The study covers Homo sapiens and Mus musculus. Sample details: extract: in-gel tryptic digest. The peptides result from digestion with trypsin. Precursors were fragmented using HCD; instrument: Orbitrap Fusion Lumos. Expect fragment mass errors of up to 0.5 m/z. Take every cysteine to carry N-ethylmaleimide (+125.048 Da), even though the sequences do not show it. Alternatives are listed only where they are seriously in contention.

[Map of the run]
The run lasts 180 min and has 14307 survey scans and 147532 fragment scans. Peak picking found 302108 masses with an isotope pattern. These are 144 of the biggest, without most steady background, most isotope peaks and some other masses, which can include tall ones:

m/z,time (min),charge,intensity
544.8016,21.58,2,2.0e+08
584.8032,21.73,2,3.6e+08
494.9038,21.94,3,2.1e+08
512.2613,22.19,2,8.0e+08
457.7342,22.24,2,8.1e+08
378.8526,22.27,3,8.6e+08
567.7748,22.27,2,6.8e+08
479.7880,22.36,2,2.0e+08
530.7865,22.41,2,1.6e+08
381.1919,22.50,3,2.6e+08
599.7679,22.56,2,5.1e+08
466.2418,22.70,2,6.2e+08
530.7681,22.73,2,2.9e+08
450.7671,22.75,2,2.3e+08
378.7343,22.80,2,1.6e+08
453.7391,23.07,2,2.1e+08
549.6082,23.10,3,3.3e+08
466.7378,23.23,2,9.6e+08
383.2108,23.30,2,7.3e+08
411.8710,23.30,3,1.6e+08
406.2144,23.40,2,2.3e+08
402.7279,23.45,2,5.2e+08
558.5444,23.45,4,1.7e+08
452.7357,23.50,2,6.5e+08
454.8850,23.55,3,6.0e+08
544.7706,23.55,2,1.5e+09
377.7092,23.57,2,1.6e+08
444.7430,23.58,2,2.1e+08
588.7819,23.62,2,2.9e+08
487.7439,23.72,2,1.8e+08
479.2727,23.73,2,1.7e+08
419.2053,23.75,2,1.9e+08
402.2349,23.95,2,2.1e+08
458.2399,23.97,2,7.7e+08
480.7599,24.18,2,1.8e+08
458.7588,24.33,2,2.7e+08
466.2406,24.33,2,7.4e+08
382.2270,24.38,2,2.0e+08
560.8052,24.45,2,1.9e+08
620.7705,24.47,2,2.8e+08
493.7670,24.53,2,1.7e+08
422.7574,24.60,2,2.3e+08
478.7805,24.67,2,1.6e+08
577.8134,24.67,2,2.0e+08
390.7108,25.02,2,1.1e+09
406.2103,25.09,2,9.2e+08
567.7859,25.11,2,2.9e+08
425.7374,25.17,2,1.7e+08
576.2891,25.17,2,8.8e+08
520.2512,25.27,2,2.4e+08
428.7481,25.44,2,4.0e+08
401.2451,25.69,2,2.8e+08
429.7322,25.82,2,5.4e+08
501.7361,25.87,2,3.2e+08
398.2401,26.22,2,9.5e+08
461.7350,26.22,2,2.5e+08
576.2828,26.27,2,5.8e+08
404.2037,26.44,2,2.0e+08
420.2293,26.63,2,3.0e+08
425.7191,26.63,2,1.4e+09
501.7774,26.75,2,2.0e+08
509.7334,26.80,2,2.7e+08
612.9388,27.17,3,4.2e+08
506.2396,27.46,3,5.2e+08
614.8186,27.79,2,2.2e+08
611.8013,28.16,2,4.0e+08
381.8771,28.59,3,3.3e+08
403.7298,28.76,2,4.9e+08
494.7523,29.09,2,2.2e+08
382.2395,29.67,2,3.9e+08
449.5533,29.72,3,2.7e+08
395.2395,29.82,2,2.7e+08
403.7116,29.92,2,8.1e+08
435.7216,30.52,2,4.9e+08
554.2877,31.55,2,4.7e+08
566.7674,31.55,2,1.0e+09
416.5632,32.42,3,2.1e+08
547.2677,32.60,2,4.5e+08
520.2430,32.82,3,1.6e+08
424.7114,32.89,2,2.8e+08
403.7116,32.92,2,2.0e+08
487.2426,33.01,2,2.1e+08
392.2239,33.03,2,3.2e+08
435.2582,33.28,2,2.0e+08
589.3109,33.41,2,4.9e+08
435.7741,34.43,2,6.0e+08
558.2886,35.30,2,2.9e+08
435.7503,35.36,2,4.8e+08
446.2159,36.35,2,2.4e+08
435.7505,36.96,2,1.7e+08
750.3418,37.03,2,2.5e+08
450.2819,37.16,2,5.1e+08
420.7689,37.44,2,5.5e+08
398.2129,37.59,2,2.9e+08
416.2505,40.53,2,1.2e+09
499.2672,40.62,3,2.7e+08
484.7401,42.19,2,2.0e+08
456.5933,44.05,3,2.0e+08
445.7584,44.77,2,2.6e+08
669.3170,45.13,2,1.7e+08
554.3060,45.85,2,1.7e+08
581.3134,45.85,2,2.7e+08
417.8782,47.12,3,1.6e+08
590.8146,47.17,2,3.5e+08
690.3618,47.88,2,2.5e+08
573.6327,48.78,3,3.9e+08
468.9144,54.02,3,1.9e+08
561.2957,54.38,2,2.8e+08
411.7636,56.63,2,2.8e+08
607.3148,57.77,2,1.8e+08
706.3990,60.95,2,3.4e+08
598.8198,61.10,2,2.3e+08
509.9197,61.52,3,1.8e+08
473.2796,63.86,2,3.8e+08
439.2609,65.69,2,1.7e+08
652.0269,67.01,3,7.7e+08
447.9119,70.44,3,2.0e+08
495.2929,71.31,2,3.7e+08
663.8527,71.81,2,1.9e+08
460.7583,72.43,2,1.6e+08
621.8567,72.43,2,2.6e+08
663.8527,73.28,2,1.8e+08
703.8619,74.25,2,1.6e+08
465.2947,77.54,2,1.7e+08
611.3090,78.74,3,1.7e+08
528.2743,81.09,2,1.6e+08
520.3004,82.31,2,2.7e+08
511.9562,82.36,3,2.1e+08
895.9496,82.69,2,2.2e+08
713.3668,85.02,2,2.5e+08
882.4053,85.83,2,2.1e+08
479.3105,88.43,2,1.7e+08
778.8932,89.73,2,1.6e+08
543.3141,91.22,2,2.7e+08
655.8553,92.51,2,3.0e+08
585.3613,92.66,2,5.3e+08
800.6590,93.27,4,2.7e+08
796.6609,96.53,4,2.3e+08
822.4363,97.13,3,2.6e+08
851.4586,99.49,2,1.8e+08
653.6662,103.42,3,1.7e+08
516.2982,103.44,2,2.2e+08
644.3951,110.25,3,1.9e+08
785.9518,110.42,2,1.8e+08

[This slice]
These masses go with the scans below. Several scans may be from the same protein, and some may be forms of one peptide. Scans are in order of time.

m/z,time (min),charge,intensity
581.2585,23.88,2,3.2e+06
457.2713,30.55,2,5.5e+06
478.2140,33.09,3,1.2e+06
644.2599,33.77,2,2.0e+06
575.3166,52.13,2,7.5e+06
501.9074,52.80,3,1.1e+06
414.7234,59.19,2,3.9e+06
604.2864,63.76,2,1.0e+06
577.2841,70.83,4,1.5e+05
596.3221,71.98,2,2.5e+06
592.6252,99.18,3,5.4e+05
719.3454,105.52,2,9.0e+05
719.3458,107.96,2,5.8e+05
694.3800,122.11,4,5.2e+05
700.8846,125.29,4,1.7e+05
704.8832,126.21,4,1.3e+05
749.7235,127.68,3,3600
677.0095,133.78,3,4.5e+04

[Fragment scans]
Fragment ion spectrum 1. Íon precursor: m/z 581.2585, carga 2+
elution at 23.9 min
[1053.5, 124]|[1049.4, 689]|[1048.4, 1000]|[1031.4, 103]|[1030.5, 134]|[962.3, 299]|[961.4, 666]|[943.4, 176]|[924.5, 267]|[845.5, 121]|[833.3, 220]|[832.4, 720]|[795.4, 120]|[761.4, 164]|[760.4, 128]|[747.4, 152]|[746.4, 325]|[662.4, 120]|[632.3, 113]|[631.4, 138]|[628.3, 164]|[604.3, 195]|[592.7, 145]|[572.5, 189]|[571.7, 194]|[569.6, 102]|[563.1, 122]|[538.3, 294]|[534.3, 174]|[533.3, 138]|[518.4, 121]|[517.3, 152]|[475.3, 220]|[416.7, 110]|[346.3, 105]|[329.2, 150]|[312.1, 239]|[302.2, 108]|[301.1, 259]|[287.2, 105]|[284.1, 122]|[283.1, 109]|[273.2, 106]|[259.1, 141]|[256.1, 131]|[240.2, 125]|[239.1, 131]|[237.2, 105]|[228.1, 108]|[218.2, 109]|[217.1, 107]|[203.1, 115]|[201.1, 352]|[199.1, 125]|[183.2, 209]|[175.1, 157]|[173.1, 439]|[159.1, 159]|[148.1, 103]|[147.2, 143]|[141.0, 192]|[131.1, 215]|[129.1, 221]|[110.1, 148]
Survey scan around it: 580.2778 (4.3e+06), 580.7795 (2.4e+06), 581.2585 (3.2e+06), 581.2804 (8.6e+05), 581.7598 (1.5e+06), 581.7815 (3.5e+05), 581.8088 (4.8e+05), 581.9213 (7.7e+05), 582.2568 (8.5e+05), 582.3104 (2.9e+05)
Best match: LSECEEQAK - 99%
Identified fragments: 129.1 y1-H2O, 147.2 y1, 173.1 a2, 183.2 b2-H2O, 201.1 b2, 218.2 y2, 312.1 b3-H2O, 329.2 y3-NH3, 346.3 y3, 416.7 y6++, 475.3 y4, 572.5 precursor-H2O++, 604.3 y5, 832.4 y6, 833.3 y6 13C, 943.4 y7-H2O, 961.4 y7, 962.3 y7 13C, 1048.4 y8, 1049.4 y8 13C

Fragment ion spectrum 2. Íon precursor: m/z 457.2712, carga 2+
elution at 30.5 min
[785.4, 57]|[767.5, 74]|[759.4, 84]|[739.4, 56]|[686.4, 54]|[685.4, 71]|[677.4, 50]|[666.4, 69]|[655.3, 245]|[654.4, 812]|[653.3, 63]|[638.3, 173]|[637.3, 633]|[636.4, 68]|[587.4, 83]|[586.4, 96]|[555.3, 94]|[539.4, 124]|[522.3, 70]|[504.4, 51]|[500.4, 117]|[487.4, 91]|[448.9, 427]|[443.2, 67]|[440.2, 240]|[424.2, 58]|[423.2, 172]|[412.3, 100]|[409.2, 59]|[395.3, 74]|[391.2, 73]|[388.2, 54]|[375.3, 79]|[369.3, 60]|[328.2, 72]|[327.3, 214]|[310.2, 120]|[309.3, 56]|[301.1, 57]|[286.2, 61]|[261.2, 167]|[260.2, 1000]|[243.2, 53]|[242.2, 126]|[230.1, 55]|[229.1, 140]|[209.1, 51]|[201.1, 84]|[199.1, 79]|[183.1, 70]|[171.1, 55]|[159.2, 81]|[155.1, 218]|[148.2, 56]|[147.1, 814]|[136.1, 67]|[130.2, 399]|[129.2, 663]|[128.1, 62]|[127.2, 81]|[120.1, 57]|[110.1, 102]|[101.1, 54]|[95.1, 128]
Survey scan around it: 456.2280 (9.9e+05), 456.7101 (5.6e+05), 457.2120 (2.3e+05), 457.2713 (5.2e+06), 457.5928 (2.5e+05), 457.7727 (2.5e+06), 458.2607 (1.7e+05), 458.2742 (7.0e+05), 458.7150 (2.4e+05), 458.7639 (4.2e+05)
Best match: KTPPTELK - 90%
Identified fragments: 101.1 a1, 129.2 y1-H2O, 147.1 y1, 242.2 y2-H2O, 260.2 y2, 309.3 b3-H2O, 310.2 b3-NH3, 327.3 b3, 636.4 b6-H2O, 637.3 b6-NH3, 638.3 b6-NH3 13C, 654.4 b6, 655.3 b6 13C, 666.4 y6-H2O, 785.4 y7

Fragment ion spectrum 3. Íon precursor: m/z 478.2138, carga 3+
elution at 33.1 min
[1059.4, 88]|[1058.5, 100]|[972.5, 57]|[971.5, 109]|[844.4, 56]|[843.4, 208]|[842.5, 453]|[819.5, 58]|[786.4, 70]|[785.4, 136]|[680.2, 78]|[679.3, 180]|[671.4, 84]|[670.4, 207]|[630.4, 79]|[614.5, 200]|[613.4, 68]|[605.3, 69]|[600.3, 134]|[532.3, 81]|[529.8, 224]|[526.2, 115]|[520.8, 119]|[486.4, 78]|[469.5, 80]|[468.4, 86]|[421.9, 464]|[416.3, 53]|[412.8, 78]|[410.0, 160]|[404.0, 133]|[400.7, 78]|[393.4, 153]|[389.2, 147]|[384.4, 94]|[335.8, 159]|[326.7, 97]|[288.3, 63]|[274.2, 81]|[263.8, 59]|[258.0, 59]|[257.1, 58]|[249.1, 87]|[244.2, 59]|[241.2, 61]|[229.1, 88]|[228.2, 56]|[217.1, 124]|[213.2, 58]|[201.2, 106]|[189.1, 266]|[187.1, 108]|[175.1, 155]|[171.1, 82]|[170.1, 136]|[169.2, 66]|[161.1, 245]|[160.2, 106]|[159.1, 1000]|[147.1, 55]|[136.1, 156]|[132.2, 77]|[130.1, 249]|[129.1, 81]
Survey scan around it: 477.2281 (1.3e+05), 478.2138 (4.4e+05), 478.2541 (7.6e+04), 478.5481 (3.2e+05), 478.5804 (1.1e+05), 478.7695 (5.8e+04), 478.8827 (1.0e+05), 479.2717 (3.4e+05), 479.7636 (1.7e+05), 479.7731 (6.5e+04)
Best match: GMWSEGN(+0.98)GSHTIR - 90%
Identified fragments: 159.1 Imm-W, 161.1 a2, 175.1 y1, 189.1 b2, 263.8 y4++, 288.3 y2, 326.7 y6-H2O++, 335.8 y6++, 384.4 y7-H2O++, 389.2 y3, 393.4 y7++, 412.8 y8-H2O++, 421.9 y8++, 486.4 y9++, 520.8 y10-H2O++, 526.2 y4, 529.8 y10++, 613.4 y5, 670.4 y6, 671.4 y6 13C, 679.3 y12-H2O++, 785.4 y7, 786.4 y7 13C, 842.5 y8, 843.4 y8 13C, 971.5 y9, 972.5 y9 13C, 1058.5 y10

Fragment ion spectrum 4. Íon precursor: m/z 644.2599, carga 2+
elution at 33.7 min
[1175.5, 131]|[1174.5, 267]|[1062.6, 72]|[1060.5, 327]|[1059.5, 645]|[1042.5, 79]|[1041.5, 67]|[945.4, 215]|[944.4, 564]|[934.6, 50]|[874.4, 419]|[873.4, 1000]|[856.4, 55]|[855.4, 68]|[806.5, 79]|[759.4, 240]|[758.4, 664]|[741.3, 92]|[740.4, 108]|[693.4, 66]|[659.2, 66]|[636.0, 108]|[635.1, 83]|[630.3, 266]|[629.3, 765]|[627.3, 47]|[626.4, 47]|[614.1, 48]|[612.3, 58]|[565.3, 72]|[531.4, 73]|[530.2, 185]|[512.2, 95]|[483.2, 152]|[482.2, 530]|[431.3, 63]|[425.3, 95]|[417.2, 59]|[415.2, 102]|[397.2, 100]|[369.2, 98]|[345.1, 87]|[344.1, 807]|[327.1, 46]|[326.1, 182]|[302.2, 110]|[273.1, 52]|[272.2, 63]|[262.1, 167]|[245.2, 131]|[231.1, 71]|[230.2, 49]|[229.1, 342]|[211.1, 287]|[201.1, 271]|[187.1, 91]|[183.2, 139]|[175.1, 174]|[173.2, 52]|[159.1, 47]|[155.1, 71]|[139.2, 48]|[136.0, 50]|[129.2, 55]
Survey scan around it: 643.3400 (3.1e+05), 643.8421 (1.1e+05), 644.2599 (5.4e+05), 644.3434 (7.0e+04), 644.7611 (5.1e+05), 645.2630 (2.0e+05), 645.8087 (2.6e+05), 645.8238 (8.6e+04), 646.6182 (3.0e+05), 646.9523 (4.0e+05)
Best match: (+42.01)-ADDADEFGYSR - 80%
Identified fragments: 136.0 Imm-Y, 175.1 y1, 201.1 a2, 211.1 b2-H2O, 229.1 b2, 245.2 y2-NH3, 262.1 y2, 326.1 b3-H2O, 344.1 b3, 397.2 b4-H2O, 415.2 b4, 425.3 y3, 482.2 y4, 483.2 y4 13C, 512.2 b5-H2O, 530.2 b5, 531.4 b5 13C, 612.3 y5-NH3, 629.3 y5, 630.3 y5 13C, 659.2 b6, 740.4 y6-H2O, 758.4 y6, 759.4 y6 13C, 855.4 y7-H2O, 873.4 y7, 874.4 y7 13C, 944.4 y8, 945.4 y8 13C, 1041.5 y9-H2O, 1042.5 y9-NH3, 1059.5 y9, 1060.5 y9 13C, 1174.5 y10, 1175.5 y10 13C

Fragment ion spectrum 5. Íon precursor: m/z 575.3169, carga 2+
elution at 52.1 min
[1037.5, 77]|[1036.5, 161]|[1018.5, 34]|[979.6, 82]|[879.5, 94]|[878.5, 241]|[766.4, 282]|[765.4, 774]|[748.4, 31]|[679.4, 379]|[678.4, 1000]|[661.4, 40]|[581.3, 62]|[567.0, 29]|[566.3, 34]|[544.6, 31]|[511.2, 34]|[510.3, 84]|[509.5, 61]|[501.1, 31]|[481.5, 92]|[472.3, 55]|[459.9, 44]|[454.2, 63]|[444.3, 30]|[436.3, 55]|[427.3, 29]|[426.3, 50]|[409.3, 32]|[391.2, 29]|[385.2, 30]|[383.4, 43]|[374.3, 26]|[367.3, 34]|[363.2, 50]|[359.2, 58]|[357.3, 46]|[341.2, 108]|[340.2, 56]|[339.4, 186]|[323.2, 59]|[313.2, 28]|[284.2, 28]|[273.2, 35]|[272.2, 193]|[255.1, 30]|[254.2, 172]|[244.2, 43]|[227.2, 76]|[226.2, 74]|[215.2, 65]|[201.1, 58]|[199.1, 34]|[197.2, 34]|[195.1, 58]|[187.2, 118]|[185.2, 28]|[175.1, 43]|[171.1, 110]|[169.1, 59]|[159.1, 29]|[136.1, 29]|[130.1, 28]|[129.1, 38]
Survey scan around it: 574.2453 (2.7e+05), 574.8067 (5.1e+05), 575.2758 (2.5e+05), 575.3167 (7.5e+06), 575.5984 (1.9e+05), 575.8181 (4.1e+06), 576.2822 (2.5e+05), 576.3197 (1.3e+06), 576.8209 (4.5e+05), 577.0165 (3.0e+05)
Best match: LGTLSPAFSTR - 99%
Identified fragments: 171.1 b2, 175.1 y1, 244.2 a3, 254.2 b3-H2O, 272.2 b3, 357.3 a4, 363.2 y3, 367.3 b4-H2O, 385.2 b4, 444.3 a5, 454.2 b5-H2O, 472.3 b5, 481.5 y9-H2O++, 510.3 y4, 511.2 y4 13C, 581.3 y5, 661.4 y6-NH3, 678.4 y6, 679.4 y6 13C, 748.4 y7-NH3, 765.4 y7, 766.4 y7 13C, 878.5 y8, 879.5 y8 13C, 979.6 y9, 1018.5 y10-H2O, 1036.5 y10, 1037.5 y10 13C

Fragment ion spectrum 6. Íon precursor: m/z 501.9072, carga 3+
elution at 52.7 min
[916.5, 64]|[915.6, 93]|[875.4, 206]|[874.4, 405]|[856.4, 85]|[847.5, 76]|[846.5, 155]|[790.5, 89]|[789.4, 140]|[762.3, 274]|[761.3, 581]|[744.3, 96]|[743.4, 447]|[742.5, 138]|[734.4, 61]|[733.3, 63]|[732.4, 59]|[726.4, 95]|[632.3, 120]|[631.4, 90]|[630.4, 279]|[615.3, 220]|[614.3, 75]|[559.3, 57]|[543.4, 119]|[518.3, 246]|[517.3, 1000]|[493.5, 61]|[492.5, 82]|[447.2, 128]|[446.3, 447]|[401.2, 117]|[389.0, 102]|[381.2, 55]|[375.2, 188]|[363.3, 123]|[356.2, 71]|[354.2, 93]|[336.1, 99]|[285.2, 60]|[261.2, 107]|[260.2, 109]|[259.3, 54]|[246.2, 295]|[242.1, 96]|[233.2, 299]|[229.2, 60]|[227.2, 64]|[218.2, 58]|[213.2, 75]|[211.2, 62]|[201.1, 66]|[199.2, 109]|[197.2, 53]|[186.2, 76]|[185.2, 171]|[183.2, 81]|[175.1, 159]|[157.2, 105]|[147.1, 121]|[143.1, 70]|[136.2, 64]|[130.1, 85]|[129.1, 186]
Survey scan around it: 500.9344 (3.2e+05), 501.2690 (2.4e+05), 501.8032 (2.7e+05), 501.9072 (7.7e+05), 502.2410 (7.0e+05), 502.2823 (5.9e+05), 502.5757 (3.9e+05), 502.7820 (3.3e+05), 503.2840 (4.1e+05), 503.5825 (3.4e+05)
Best match: (+42.01)-SSHYDELLAAEAR - 90%
Identified fragments: 136.2 Imm-Y, 157.2 y1-H2O, 175.1 y1, 199.2 b2-H2O, 229.2 y2-NH3, 246.2 y2, 336.1 b3-H2O, 354.2 b3, 363.3 y7-H2O++, 375.2 y3, 381.2 b6++, 446.3 y4, 447.2 y4 13C, 517.3 y5, 518.3 y5 13C, 614.3 b5-H2O, 630.4 y6, 631.4 y6 13C, 632.3 b5, 726.4 y7-NH3, 743.4 y7, 744.3 y7 13C, 761.3 b6, 762.3 b6 13C, 874.4 b7, 875.4 b7 13C

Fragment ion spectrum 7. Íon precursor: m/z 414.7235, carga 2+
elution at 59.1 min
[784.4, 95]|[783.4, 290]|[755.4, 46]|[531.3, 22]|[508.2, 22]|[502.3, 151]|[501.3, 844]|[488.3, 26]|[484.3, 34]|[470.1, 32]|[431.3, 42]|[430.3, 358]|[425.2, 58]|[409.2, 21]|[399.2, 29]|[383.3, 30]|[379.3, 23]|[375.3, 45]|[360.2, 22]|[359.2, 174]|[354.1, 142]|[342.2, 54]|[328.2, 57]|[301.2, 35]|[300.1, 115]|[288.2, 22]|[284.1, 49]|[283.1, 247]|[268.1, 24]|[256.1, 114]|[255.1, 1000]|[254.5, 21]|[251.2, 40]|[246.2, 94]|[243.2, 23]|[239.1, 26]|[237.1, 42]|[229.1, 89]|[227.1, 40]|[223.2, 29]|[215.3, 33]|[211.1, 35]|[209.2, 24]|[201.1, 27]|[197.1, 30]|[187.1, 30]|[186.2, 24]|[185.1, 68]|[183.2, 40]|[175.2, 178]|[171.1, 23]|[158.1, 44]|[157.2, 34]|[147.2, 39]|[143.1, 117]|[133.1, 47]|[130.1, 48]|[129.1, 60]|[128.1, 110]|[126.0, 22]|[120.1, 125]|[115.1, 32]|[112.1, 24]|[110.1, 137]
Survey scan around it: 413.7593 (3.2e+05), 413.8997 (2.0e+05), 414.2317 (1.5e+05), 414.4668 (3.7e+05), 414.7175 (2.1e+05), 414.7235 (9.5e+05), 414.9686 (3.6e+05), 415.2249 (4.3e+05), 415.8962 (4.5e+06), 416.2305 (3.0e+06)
Best match: CVAALAR - 99%
Identified fragments: 157.2 y1-H2O, 158.1 y1-NH3, 175.2 y1, 201.1 a1, 229.1 y2-NH3, 246.2 y2, 300.1 a2, 328.2 b2, 342.2 y3-NH3, 359.2 y3, 360.2 y3 13C, 399.2 b3, 430.3 y4, 431.3 y4 13C, 470.1 b4, 484.3 y5-NH3, 501.3 y5, 502.3 y5 13C

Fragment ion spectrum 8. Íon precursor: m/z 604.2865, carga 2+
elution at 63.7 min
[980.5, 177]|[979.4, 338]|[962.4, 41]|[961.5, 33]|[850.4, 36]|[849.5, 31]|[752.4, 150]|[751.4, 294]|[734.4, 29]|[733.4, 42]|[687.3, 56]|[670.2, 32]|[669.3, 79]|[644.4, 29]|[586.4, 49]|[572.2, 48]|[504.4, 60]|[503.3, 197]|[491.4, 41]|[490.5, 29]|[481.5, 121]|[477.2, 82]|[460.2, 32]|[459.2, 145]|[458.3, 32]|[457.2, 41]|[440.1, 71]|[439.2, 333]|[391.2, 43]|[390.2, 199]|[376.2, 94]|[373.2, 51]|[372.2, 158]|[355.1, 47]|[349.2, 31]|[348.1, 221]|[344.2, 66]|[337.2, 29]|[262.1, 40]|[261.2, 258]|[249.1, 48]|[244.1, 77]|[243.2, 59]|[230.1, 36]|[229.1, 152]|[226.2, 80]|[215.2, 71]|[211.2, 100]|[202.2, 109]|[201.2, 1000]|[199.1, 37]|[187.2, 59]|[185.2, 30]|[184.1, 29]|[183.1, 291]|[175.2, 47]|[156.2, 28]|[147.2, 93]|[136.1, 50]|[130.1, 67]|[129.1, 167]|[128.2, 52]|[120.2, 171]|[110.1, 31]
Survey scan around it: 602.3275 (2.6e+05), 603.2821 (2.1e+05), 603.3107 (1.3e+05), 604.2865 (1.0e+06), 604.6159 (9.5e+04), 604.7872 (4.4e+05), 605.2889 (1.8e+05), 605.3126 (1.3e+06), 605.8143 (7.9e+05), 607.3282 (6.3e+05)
Best match: EVCFTIENK - 99%
Identified fragments: 120.2 Imm-F, 129.1 y1-H2O, 147.2 y1, 201.2 a2, 211.2 b2-H2O, 229.1 b2, 261.2 y2, 372.2 y3-H2O, 376.2 y6++, 390.2 y3, 391.2 y3 13C, 439.2 b3-H2O, 457.2 b3, 481.5 y7-H2O++, 503.3 y4, 504.4 y4 13C, 687.3 b5-H2O, 733.4 y6-H2O, 751.4 y6, 752.4 y6 13C, 961.5 y7-H2O, 962.4 y7-NH3, 979.4 y7, 980.5 y7 13C

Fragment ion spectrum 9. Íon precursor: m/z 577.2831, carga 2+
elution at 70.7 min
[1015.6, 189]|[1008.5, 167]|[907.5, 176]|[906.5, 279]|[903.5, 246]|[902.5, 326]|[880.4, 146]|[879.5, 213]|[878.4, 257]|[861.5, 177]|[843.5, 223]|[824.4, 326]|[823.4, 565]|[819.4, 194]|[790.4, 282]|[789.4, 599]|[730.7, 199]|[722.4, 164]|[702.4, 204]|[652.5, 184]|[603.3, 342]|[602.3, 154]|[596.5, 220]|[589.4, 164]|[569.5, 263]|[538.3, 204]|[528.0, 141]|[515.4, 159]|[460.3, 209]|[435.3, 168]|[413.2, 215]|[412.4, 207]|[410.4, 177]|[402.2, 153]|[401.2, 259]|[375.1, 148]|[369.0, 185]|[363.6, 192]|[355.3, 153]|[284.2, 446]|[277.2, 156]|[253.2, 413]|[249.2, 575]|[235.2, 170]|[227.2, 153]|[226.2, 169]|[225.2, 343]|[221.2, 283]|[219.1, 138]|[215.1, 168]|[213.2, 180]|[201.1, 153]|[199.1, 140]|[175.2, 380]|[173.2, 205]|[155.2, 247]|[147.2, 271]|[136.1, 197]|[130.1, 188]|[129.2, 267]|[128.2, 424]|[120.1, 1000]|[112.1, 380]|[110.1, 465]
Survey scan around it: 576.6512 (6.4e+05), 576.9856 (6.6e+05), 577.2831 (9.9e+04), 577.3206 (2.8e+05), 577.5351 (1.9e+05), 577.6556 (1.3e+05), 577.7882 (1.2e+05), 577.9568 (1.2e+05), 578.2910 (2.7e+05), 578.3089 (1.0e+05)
Best match: none found

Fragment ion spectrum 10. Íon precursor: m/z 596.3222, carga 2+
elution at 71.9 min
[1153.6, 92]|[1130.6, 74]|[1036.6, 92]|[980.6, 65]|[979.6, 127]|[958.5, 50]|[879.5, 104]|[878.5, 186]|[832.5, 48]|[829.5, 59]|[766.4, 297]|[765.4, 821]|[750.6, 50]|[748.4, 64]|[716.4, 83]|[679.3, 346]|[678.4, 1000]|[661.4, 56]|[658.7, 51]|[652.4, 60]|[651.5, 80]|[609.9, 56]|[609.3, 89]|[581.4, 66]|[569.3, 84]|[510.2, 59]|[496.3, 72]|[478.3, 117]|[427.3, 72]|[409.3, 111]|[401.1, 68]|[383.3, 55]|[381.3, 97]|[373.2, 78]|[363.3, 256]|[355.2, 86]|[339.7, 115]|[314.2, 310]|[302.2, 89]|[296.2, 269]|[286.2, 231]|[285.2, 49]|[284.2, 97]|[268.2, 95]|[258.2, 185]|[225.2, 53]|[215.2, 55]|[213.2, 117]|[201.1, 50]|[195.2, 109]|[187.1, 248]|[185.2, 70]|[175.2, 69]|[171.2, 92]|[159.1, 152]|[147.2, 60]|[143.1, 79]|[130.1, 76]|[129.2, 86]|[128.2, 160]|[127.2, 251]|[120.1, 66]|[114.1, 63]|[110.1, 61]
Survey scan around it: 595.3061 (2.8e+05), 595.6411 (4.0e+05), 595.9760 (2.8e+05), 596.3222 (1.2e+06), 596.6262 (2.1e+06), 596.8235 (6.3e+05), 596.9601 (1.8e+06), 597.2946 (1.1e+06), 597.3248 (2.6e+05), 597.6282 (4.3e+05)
Compared with scan 5, the neutral mass is about 42.01 Da heavier. Shared peaks include scan 5's y3, y4, y5, y6, y7, y8, y9 and y10. Shifted by that mass: that scan's b2 to 213.2, b3 to 314.2, b4 to 427.3.
Best match: (+42.01)-LGTLSPAFSTR - 85%
Identified fragments: 120.1 Imm-F, 175.2 y1, 185.2 a2, 195.2 b2-H2O, 213.2 b2, 258.2 y2-H2O, 286.2 a3, 296.2 b3-H2O, 314.2 b3, 339.7 y6++, 363.3 y3, 383.3 y7++, 409.3 b4-H2O, 427.3 b4, 496.3 b5-H2O, 510.2 y4, 581.4 y5, 661.4 y6-NH3, 678.4 y6, 679.3 y6 13C, 748.4 y7-NH3, 765.4 y7, 766.4 y7 13C, 829.5 b8, 878.5 y8, 879.5 y8 13C, 979.6 y9, 980.6 y9 13C, 1036.6 y10

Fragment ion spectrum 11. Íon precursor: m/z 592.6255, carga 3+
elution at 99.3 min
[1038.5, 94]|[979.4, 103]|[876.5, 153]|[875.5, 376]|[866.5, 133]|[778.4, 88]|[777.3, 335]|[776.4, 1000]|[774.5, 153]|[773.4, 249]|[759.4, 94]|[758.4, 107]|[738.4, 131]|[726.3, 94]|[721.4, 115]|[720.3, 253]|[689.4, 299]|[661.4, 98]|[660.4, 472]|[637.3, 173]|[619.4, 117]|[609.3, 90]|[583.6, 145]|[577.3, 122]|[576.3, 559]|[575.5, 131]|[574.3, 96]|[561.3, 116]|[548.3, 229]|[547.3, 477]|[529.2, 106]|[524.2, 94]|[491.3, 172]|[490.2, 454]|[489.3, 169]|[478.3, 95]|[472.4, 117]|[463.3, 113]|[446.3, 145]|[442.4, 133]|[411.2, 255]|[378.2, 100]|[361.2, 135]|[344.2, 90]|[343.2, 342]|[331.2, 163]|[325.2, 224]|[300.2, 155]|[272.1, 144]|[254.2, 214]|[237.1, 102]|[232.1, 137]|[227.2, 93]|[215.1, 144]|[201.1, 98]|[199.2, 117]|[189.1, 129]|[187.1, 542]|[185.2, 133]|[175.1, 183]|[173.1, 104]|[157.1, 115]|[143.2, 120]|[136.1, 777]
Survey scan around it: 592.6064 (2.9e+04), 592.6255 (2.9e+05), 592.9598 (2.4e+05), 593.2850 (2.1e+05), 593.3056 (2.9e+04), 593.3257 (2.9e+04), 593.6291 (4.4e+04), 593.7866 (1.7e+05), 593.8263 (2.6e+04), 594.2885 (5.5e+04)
Best match: (+42.01)-AASAFFTYVSLSQEGR - 90%
Identified fragments: 136.1 Imm-Y, 157.1 a2 or y1-H2O, 175.1 y1, 185.2 b2, 215.1 y2-NH3, 232.1 y2, 272.1 b3, 325.2 b4-H2O, 343.2 b4, 361.2 y3, 489.3 y4, 490.2 b5, 491.3 b5 13C, 576.3 y5, 577.3 y5 13C, 609.3 a6, 637.3 b6, 689.4 y6, 720.3 b7-H2O, 721.4 b7-H2O 13C, 738.4 b7, 758.4 y7-H2O, 776.4 y7, 777.3 y7 13C, 875.5 y8, 876.5 y8 13C, 1038.5 y9

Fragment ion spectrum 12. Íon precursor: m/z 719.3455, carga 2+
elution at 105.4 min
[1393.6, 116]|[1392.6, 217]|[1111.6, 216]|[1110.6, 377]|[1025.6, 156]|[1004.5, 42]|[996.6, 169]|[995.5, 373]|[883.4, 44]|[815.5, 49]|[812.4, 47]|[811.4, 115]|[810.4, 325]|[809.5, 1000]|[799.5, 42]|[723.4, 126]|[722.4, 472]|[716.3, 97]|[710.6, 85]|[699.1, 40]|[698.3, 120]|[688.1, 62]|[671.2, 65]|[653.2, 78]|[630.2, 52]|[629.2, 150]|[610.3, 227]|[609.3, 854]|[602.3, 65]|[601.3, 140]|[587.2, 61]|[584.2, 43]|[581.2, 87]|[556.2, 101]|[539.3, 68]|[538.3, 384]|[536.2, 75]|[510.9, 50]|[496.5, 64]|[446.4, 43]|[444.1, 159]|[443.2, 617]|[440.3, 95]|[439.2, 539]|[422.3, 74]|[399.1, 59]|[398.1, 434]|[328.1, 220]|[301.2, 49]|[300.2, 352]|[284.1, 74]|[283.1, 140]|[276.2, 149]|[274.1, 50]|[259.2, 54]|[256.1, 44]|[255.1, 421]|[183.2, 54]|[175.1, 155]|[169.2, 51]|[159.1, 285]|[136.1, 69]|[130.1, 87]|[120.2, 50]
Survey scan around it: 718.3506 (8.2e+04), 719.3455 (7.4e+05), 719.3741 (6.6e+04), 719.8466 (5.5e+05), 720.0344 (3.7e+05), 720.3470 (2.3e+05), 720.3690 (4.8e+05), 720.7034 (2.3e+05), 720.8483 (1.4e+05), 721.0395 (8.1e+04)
Best match: CVDWSIAVYTR - 99%
Identified fragments: 136.1 Imm-Y, 159.1 Imm-W, 175.1 y1, 259.2 y2-NH3, 276.2 y2, 300.2 a2, 328.1 b2, 422.3 y3-NH3, 439.2 y3, 440.3 y3 13C, 443.2 b3, 444.1 b3 13C, 538.3 y4, 539.3 y4 13C, 556.2 y9++, 601.3 a4, 609.3 y5, 610.3 y5 13C, 629.2 b4, 630.2 b4 13C, 698.3 b5-H2O, 699.1 b5-H2O 13C, 710.6 precursor-H2O++, 716.3 b5, 722.4 y6, 723.4 y6 13C, 809.5 y7, 810.4 y7 13C, 883.4 b7-NH3, 995.5 y8, 996.6 y8 13C, 1110.6 y9, 1111.6 y9 13C

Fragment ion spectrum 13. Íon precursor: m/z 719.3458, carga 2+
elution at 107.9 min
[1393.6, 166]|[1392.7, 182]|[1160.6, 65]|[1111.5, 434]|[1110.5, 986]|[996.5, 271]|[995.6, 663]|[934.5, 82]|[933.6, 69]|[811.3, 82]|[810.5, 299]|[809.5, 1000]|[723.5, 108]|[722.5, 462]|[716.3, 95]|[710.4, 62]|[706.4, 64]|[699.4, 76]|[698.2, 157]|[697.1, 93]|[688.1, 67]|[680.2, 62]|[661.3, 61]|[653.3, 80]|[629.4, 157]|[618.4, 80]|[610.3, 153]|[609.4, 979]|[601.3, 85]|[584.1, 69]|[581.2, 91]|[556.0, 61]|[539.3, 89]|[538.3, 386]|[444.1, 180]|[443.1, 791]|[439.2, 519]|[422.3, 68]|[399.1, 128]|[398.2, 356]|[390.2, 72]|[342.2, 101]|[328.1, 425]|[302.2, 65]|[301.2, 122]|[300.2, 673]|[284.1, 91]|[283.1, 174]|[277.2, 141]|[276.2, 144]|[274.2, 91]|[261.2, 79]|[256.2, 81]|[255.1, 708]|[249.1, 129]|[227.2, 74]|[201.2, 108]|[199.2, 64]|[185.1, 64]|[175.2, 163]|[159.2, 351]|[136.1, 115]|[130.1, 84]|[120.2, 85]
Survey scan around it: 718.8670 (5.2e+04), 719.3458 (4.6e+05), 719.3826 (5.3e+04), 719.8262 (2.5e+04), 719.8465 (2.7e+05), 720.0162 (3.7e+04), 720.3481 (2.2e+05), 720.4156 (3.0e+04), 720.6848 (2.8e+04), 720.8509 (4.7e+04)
Same precursor as scan 12, but 2 min later. Recurring here: that scan's y3, y4, y5, y6, y7, y8, y9 and y9++.
Best match: CVDWSIAVYTR - 99%
Identified fragments: 136.1 Imm-Y, 159.2 Imm-W, 175.2 y1, 201.2 a1, 276.2 y2, 300.2 a2, 328.1 b2, 422.3 y3-NH3, 439.2 y3, 443.1 b3, 444.1 b3 13C, 538.3 y4, 539.3 y4 13C, 556.0 y9++, 601.3 a4, 609.4 y5, 610.3 y5 13C, 629.4 b4, 698.2 b5-H2O, 699.4 b5-H2O 13C, 710.4 precursor-H2O++, 716.3 b5, 722.5 y6, 723.5 y6 13C, 809.5 y7, 810.5 y7 13C, 995.6 y8, 996.5 y8 13C, 1110.5 y9, 1111.5 y9 13C

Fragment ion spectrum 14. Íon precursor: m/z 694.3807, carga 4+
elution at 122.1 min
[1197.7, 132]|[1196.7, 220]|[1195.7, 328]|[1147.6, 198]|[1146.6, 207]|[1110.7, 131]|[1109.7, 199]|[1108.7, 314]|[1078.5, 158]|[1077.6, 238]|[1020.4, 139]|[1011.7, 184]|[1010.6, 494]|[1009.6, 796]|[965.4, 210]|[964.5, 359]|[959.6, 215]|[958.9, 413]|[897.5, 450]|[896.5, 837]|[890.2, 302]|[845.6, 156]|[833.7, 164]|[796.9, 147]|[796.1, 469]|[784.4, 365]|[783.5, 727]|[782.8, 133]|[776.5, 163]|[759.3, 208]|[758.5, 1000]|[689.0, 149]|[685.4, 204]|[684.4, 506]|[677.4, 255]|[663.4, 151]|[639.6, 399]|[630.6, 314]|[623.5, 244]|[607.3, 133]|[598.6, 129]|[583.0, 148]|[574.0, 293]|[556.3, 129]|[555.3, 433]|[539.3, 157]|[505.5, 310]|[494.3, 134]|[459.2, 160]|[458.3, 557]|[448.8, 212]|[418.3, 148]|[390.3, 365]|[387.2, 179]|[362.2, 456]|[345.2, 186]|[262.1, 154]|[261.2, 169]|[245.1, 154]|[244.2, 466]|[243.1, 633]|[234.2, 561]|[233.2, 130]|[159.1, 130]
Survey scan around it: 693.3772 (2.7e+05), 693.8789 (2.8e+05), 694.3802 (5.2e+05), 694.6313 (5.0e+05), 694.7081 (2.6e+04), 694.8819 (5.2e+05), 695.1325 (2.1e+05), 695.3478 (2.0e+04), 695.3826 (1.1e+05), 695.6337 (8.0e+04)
Best match: AGNFIGWLHIDGANLSVLLVEHALSK - 99%
Identified fragments: 159.1 Imm-W, 234.2 y2, 243.1 b3, 390.3 b4, 418.3 y4, 448.8 y8++, 505.5 y9++, 555.3 y5, 556.3 y5 13C, 598.6 y11++, 639.6 y18+++, 684.4 y6, 685.4 y6 13C, 758.5 y21+++, 783.5 y7, 784.4 y7 13C, 796.1 y22+++, 833.7 y16++, 890.2 y17++, 896.5 y8, 897.5 y8 13C, 958.9 y18++, 1009.6 y9, 1010.6 y9 13C, 1108.7 y10, 1195.7 y11, 1196.7 y11 13C

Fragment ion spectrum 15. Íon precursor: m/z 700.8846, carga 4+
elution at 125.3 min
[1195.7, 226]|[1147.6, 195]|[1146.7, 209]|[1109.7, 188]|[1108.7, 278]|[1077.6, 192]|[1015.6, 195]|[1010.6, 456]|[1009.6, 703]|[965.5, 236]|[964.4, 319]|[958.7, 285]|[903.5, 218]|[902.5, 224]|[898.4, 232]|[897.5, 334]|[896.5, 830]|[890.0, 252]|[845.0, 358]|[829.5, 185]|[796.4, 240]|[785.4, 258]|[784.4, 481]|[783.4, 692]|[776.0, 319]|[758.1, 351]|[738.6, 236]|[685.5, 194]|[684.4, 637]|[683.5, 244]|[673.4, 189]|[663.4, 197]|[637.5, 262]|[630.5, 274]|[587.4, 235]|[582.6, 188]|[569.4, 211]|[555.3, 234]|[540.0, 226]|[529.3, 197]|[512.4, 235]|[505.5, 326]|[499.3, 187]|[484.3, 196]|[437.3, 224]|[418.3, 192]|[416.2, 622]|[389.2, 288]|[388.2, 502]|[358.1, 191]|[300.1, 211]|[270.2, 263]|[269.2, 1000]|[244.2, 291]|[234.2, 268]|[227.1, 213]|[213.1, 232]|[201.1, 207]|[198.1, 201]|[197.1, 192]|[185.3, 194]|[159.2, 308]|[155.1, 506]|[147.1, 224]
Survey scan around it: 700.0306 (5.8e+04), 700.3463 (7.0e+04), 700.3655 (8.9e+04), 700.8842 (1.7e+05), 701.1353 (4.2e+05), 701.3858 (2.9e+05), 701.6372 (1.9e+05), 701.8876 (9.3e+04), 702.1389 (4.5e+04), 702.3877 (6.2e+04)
Relative to scan 14, the neutral mass is about 26.02 Da heavier. The peaks in common include scan 14's y8, y9, y9++, y10, y11, y17++, y18++ and y21+++. Moved by the same mass: scan 14's b3 to 269.2, b4 to 416.2.
Best match: (+26.02)-AGNFIGWLHIDGANLSVLLVEHALSK - 85%
Identified fragments: 147.1 y1, 155.1 b2, 159.2 Imm-W, 234.2 y2, 269.2 b3, 388.2 a4, 416.2 b4, 418.3 y4, 505.5 y9++, 529.3 b5, 555.3 y5, 684.4 y6, 685.5 y6 13C, 758.1 y21+++, 776.0 y15++, 783.4 y7, 845.0 y23+++, 890.0 y17++, 896.5 y8, 897.5 y8 13C, 958.7 y18++, 1009.6 y9, 1010.6 y9 13C, 1015.6 y19++, 1108.7 y10, 1109.7 y10 13C, 1195.7 y11

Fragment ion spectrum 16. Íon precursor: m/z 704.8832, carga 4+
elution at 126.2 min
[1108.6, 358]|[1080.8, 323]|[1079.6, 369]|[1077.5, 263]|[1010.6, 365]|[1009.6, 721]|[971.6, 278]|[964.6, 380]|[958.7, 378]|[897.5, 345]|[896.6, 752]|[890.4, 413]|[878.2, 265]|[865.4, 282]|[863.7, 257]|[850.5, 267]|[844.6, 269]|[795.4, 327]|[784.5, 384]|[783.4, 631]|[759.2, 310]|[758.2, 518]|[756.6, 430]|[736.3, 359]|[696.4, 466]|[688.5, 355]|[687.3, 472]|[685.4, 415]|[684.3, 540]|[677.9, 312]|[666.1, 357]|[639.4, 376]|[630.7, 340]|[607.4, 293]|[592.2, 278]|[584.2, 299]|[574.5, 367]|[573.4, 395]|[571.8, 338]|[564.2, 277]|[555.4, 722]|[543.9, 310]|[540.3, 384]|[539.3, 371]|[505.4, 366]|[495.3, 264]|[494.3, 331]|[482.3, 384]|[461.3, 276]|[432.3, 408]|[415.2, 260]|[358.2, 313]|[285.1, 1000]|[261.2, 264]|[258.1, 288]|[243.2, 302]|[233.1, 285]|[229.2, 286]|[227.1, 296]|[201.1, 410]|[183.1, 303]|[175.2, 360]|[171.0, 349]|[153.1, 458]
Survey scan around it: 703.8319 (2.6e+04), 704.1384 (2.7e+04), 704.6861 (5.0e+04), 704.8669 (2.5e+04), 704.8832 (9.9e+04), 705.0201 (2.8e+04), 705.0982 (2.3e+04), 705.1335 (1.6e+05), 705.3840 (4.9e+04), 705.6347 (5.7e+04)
Best match: (+42.01)-AGNFIGWLHIDGANLSVLLVEHALSK - 35%
Identified fragments: 171.0 b2, 285.1 b3, 415.2 b4-NH3, 432.3 b4, 555.4 y5, 584.2 b6-H2O, 684.3 y6, 783.4 y7, 784.5 y7 13C, 890.4 y17++, 896.6 y8, 897.5 y8 13C, 958.7 y18++, 1009.6 y9, 1010.6 y9 13C, 1108.6 y10

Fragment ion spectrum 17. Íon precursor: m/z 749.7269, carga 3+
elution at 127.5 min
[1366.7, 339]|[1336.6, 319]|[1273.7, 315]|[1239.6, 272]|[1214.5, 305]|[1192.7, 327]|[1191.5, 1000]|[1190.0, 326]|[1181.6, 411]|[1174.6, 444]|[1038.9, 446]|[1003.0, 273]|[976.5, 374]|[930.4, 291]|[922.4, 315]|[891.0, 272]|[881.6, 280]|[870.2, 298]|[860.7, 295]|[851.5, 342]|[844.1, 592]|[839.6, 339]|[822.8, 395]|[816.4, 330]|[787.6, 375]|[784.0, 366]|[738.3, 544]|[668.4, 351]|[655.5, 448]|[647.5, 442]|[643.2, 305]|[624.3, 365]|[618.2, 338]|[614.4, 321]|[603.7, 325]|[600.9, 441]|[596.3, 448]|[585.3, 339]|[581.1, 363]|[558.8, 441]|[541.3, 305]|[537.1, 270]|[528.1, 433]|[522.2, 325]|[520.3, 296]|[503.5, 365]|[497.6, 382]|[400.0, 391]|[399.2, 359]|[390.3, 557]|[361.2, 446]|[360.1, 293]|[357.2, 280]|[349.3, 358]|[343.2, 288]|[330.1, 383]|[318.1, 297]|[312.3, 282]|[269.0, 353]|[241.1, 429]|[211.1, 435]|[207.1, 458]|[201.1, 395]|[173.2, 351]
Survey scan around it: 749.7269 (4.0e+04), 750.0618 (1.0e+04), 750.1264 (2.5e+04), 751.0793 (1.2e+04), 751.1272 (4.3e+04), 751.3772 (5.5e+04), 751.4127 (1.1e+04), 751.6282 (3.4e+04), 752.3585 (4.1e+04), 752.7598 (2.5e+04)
Best match: no confident match

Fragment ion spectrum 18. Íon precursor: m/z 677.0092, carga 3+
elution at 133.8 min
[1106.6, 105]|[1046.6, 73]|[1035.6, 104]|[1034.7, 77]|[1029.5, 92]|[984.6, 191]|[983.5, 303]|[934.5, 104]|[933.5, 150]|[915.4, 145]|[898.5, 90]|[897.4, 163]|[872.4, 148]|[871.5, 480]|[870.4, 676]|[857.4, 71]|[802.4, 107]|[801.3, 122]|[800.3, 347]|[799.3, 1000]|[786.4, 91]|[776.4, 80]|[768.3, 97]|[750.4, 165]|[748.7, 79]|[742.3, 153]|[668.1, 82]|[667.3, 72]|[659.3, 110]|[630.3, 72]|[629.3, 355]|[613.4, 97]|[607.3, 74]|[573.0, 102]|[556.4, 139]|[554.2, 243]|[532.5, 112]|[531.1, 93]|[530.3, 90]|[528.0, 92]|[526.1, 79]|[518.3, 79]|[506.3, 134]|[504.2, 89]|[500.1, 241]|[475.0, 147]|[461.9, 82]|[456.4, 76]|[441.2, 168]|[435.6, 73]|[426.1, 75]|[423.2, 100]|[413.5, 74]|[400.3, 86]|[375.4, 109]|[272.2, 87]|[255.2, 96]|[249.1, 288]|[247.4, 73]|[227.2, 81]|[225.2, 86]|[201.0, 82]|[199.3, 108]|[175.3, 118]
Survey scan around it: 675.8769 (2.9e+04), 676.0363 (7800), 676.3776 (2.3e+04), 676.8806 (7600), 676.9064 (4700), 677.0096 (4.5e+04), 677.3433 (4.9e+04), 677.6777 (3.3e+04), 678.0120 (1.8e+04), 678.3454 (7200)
Best match: ETCLITFLLAGIECPR - 99%
Identified fragments: 272.2 y2, 400.3 y6++, 435.6 y7++, 500.1 y3, 554.2 b4-H2O, 613.4 y10-H2O++, 629.3 y4, 630.3 y4 13C, 667.3 b5-H2O, 742.3 y5, 768.3 b6-H2O, 786.4 b6, 799.3 y6, 800.3 y6 13C, 870.4 y7, 871.5 y7 13C, 915.4 b7-H2O, 933.5 b7, 934.5 b7 13C, 983.5 y8, 984.6 y8 13C, 1046.6 b8

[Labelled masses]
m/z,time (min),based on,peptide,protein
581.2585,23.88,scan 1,LSECEEQAK,SND1
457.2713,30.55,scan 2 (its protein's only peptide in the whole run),KTPPTELK,Vmn1r243 (rests on one peptide)
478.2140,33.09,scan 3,GMWSEGN(+0.98)GSHTIR,SND1
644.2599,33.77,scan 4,(+42.01)-ADDADEFGYSR (uncertain),"SND1, if the peptide is right"
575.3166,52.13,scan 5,LGTLSPAFSTR,SND1
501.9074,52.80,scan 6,(+42.01)-SSHYDELLAAEAR,SND1
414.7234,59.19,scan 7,CVAALAR,ACOT7 (or a close relative)
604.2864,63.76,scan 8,EVCFTIENK,SND1
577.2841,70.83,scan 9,unlabelled,-
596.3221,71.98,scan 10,(+42.01)-LGTLSPAFSTR,SND1
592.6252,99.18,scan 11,(+42.01)-AASAFFTYVSLSQEGR,ACOT7
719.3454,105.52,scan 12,CVDWSIAVYTR,SND1
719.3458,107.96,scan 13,CVDWSIAVYTR,SND1
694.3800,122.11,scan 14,AGNFIGWLHIDGANLSVLLVEHALSK,SND1
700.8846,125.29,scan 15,(+26.02)-AGNFIGWLHIDGANLSVLLVEHALSK,SND1
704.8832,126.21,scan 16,(+42.01)-AGNFIGWLHIDGANLSVLLVEHALSK (only a guess),"SND1, if the peptide is right"
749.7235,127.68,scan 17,unlabelled,-
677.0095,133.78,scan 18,ETCLITFLLAGIECPR,SND1

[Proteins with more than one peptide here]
- Scans 1, 3, 5, 6, 8, 10, 12, 13, 14, 15 and 18: 8 peptides of Staphylococcal nuclease domain-containing protein 1 (SND1, Q7KZF4, Homo sapiens). These scans cover residues 94-102, 149-157, 162-174, 296-306, 473-485, 547-562, 604-629 and 777-787 of its 910 residues. Scans 4 and 16 may belong here too.
- Scans 7 and 11: 2 peptides of Cytosolic acyl coenzyme A thioester hydrolase (ACOT7, O00154, Homo sapiens). These scans cover residues 100-106 and 325-340 of its 380 residues. 1 of the peptides could also come from a close relative.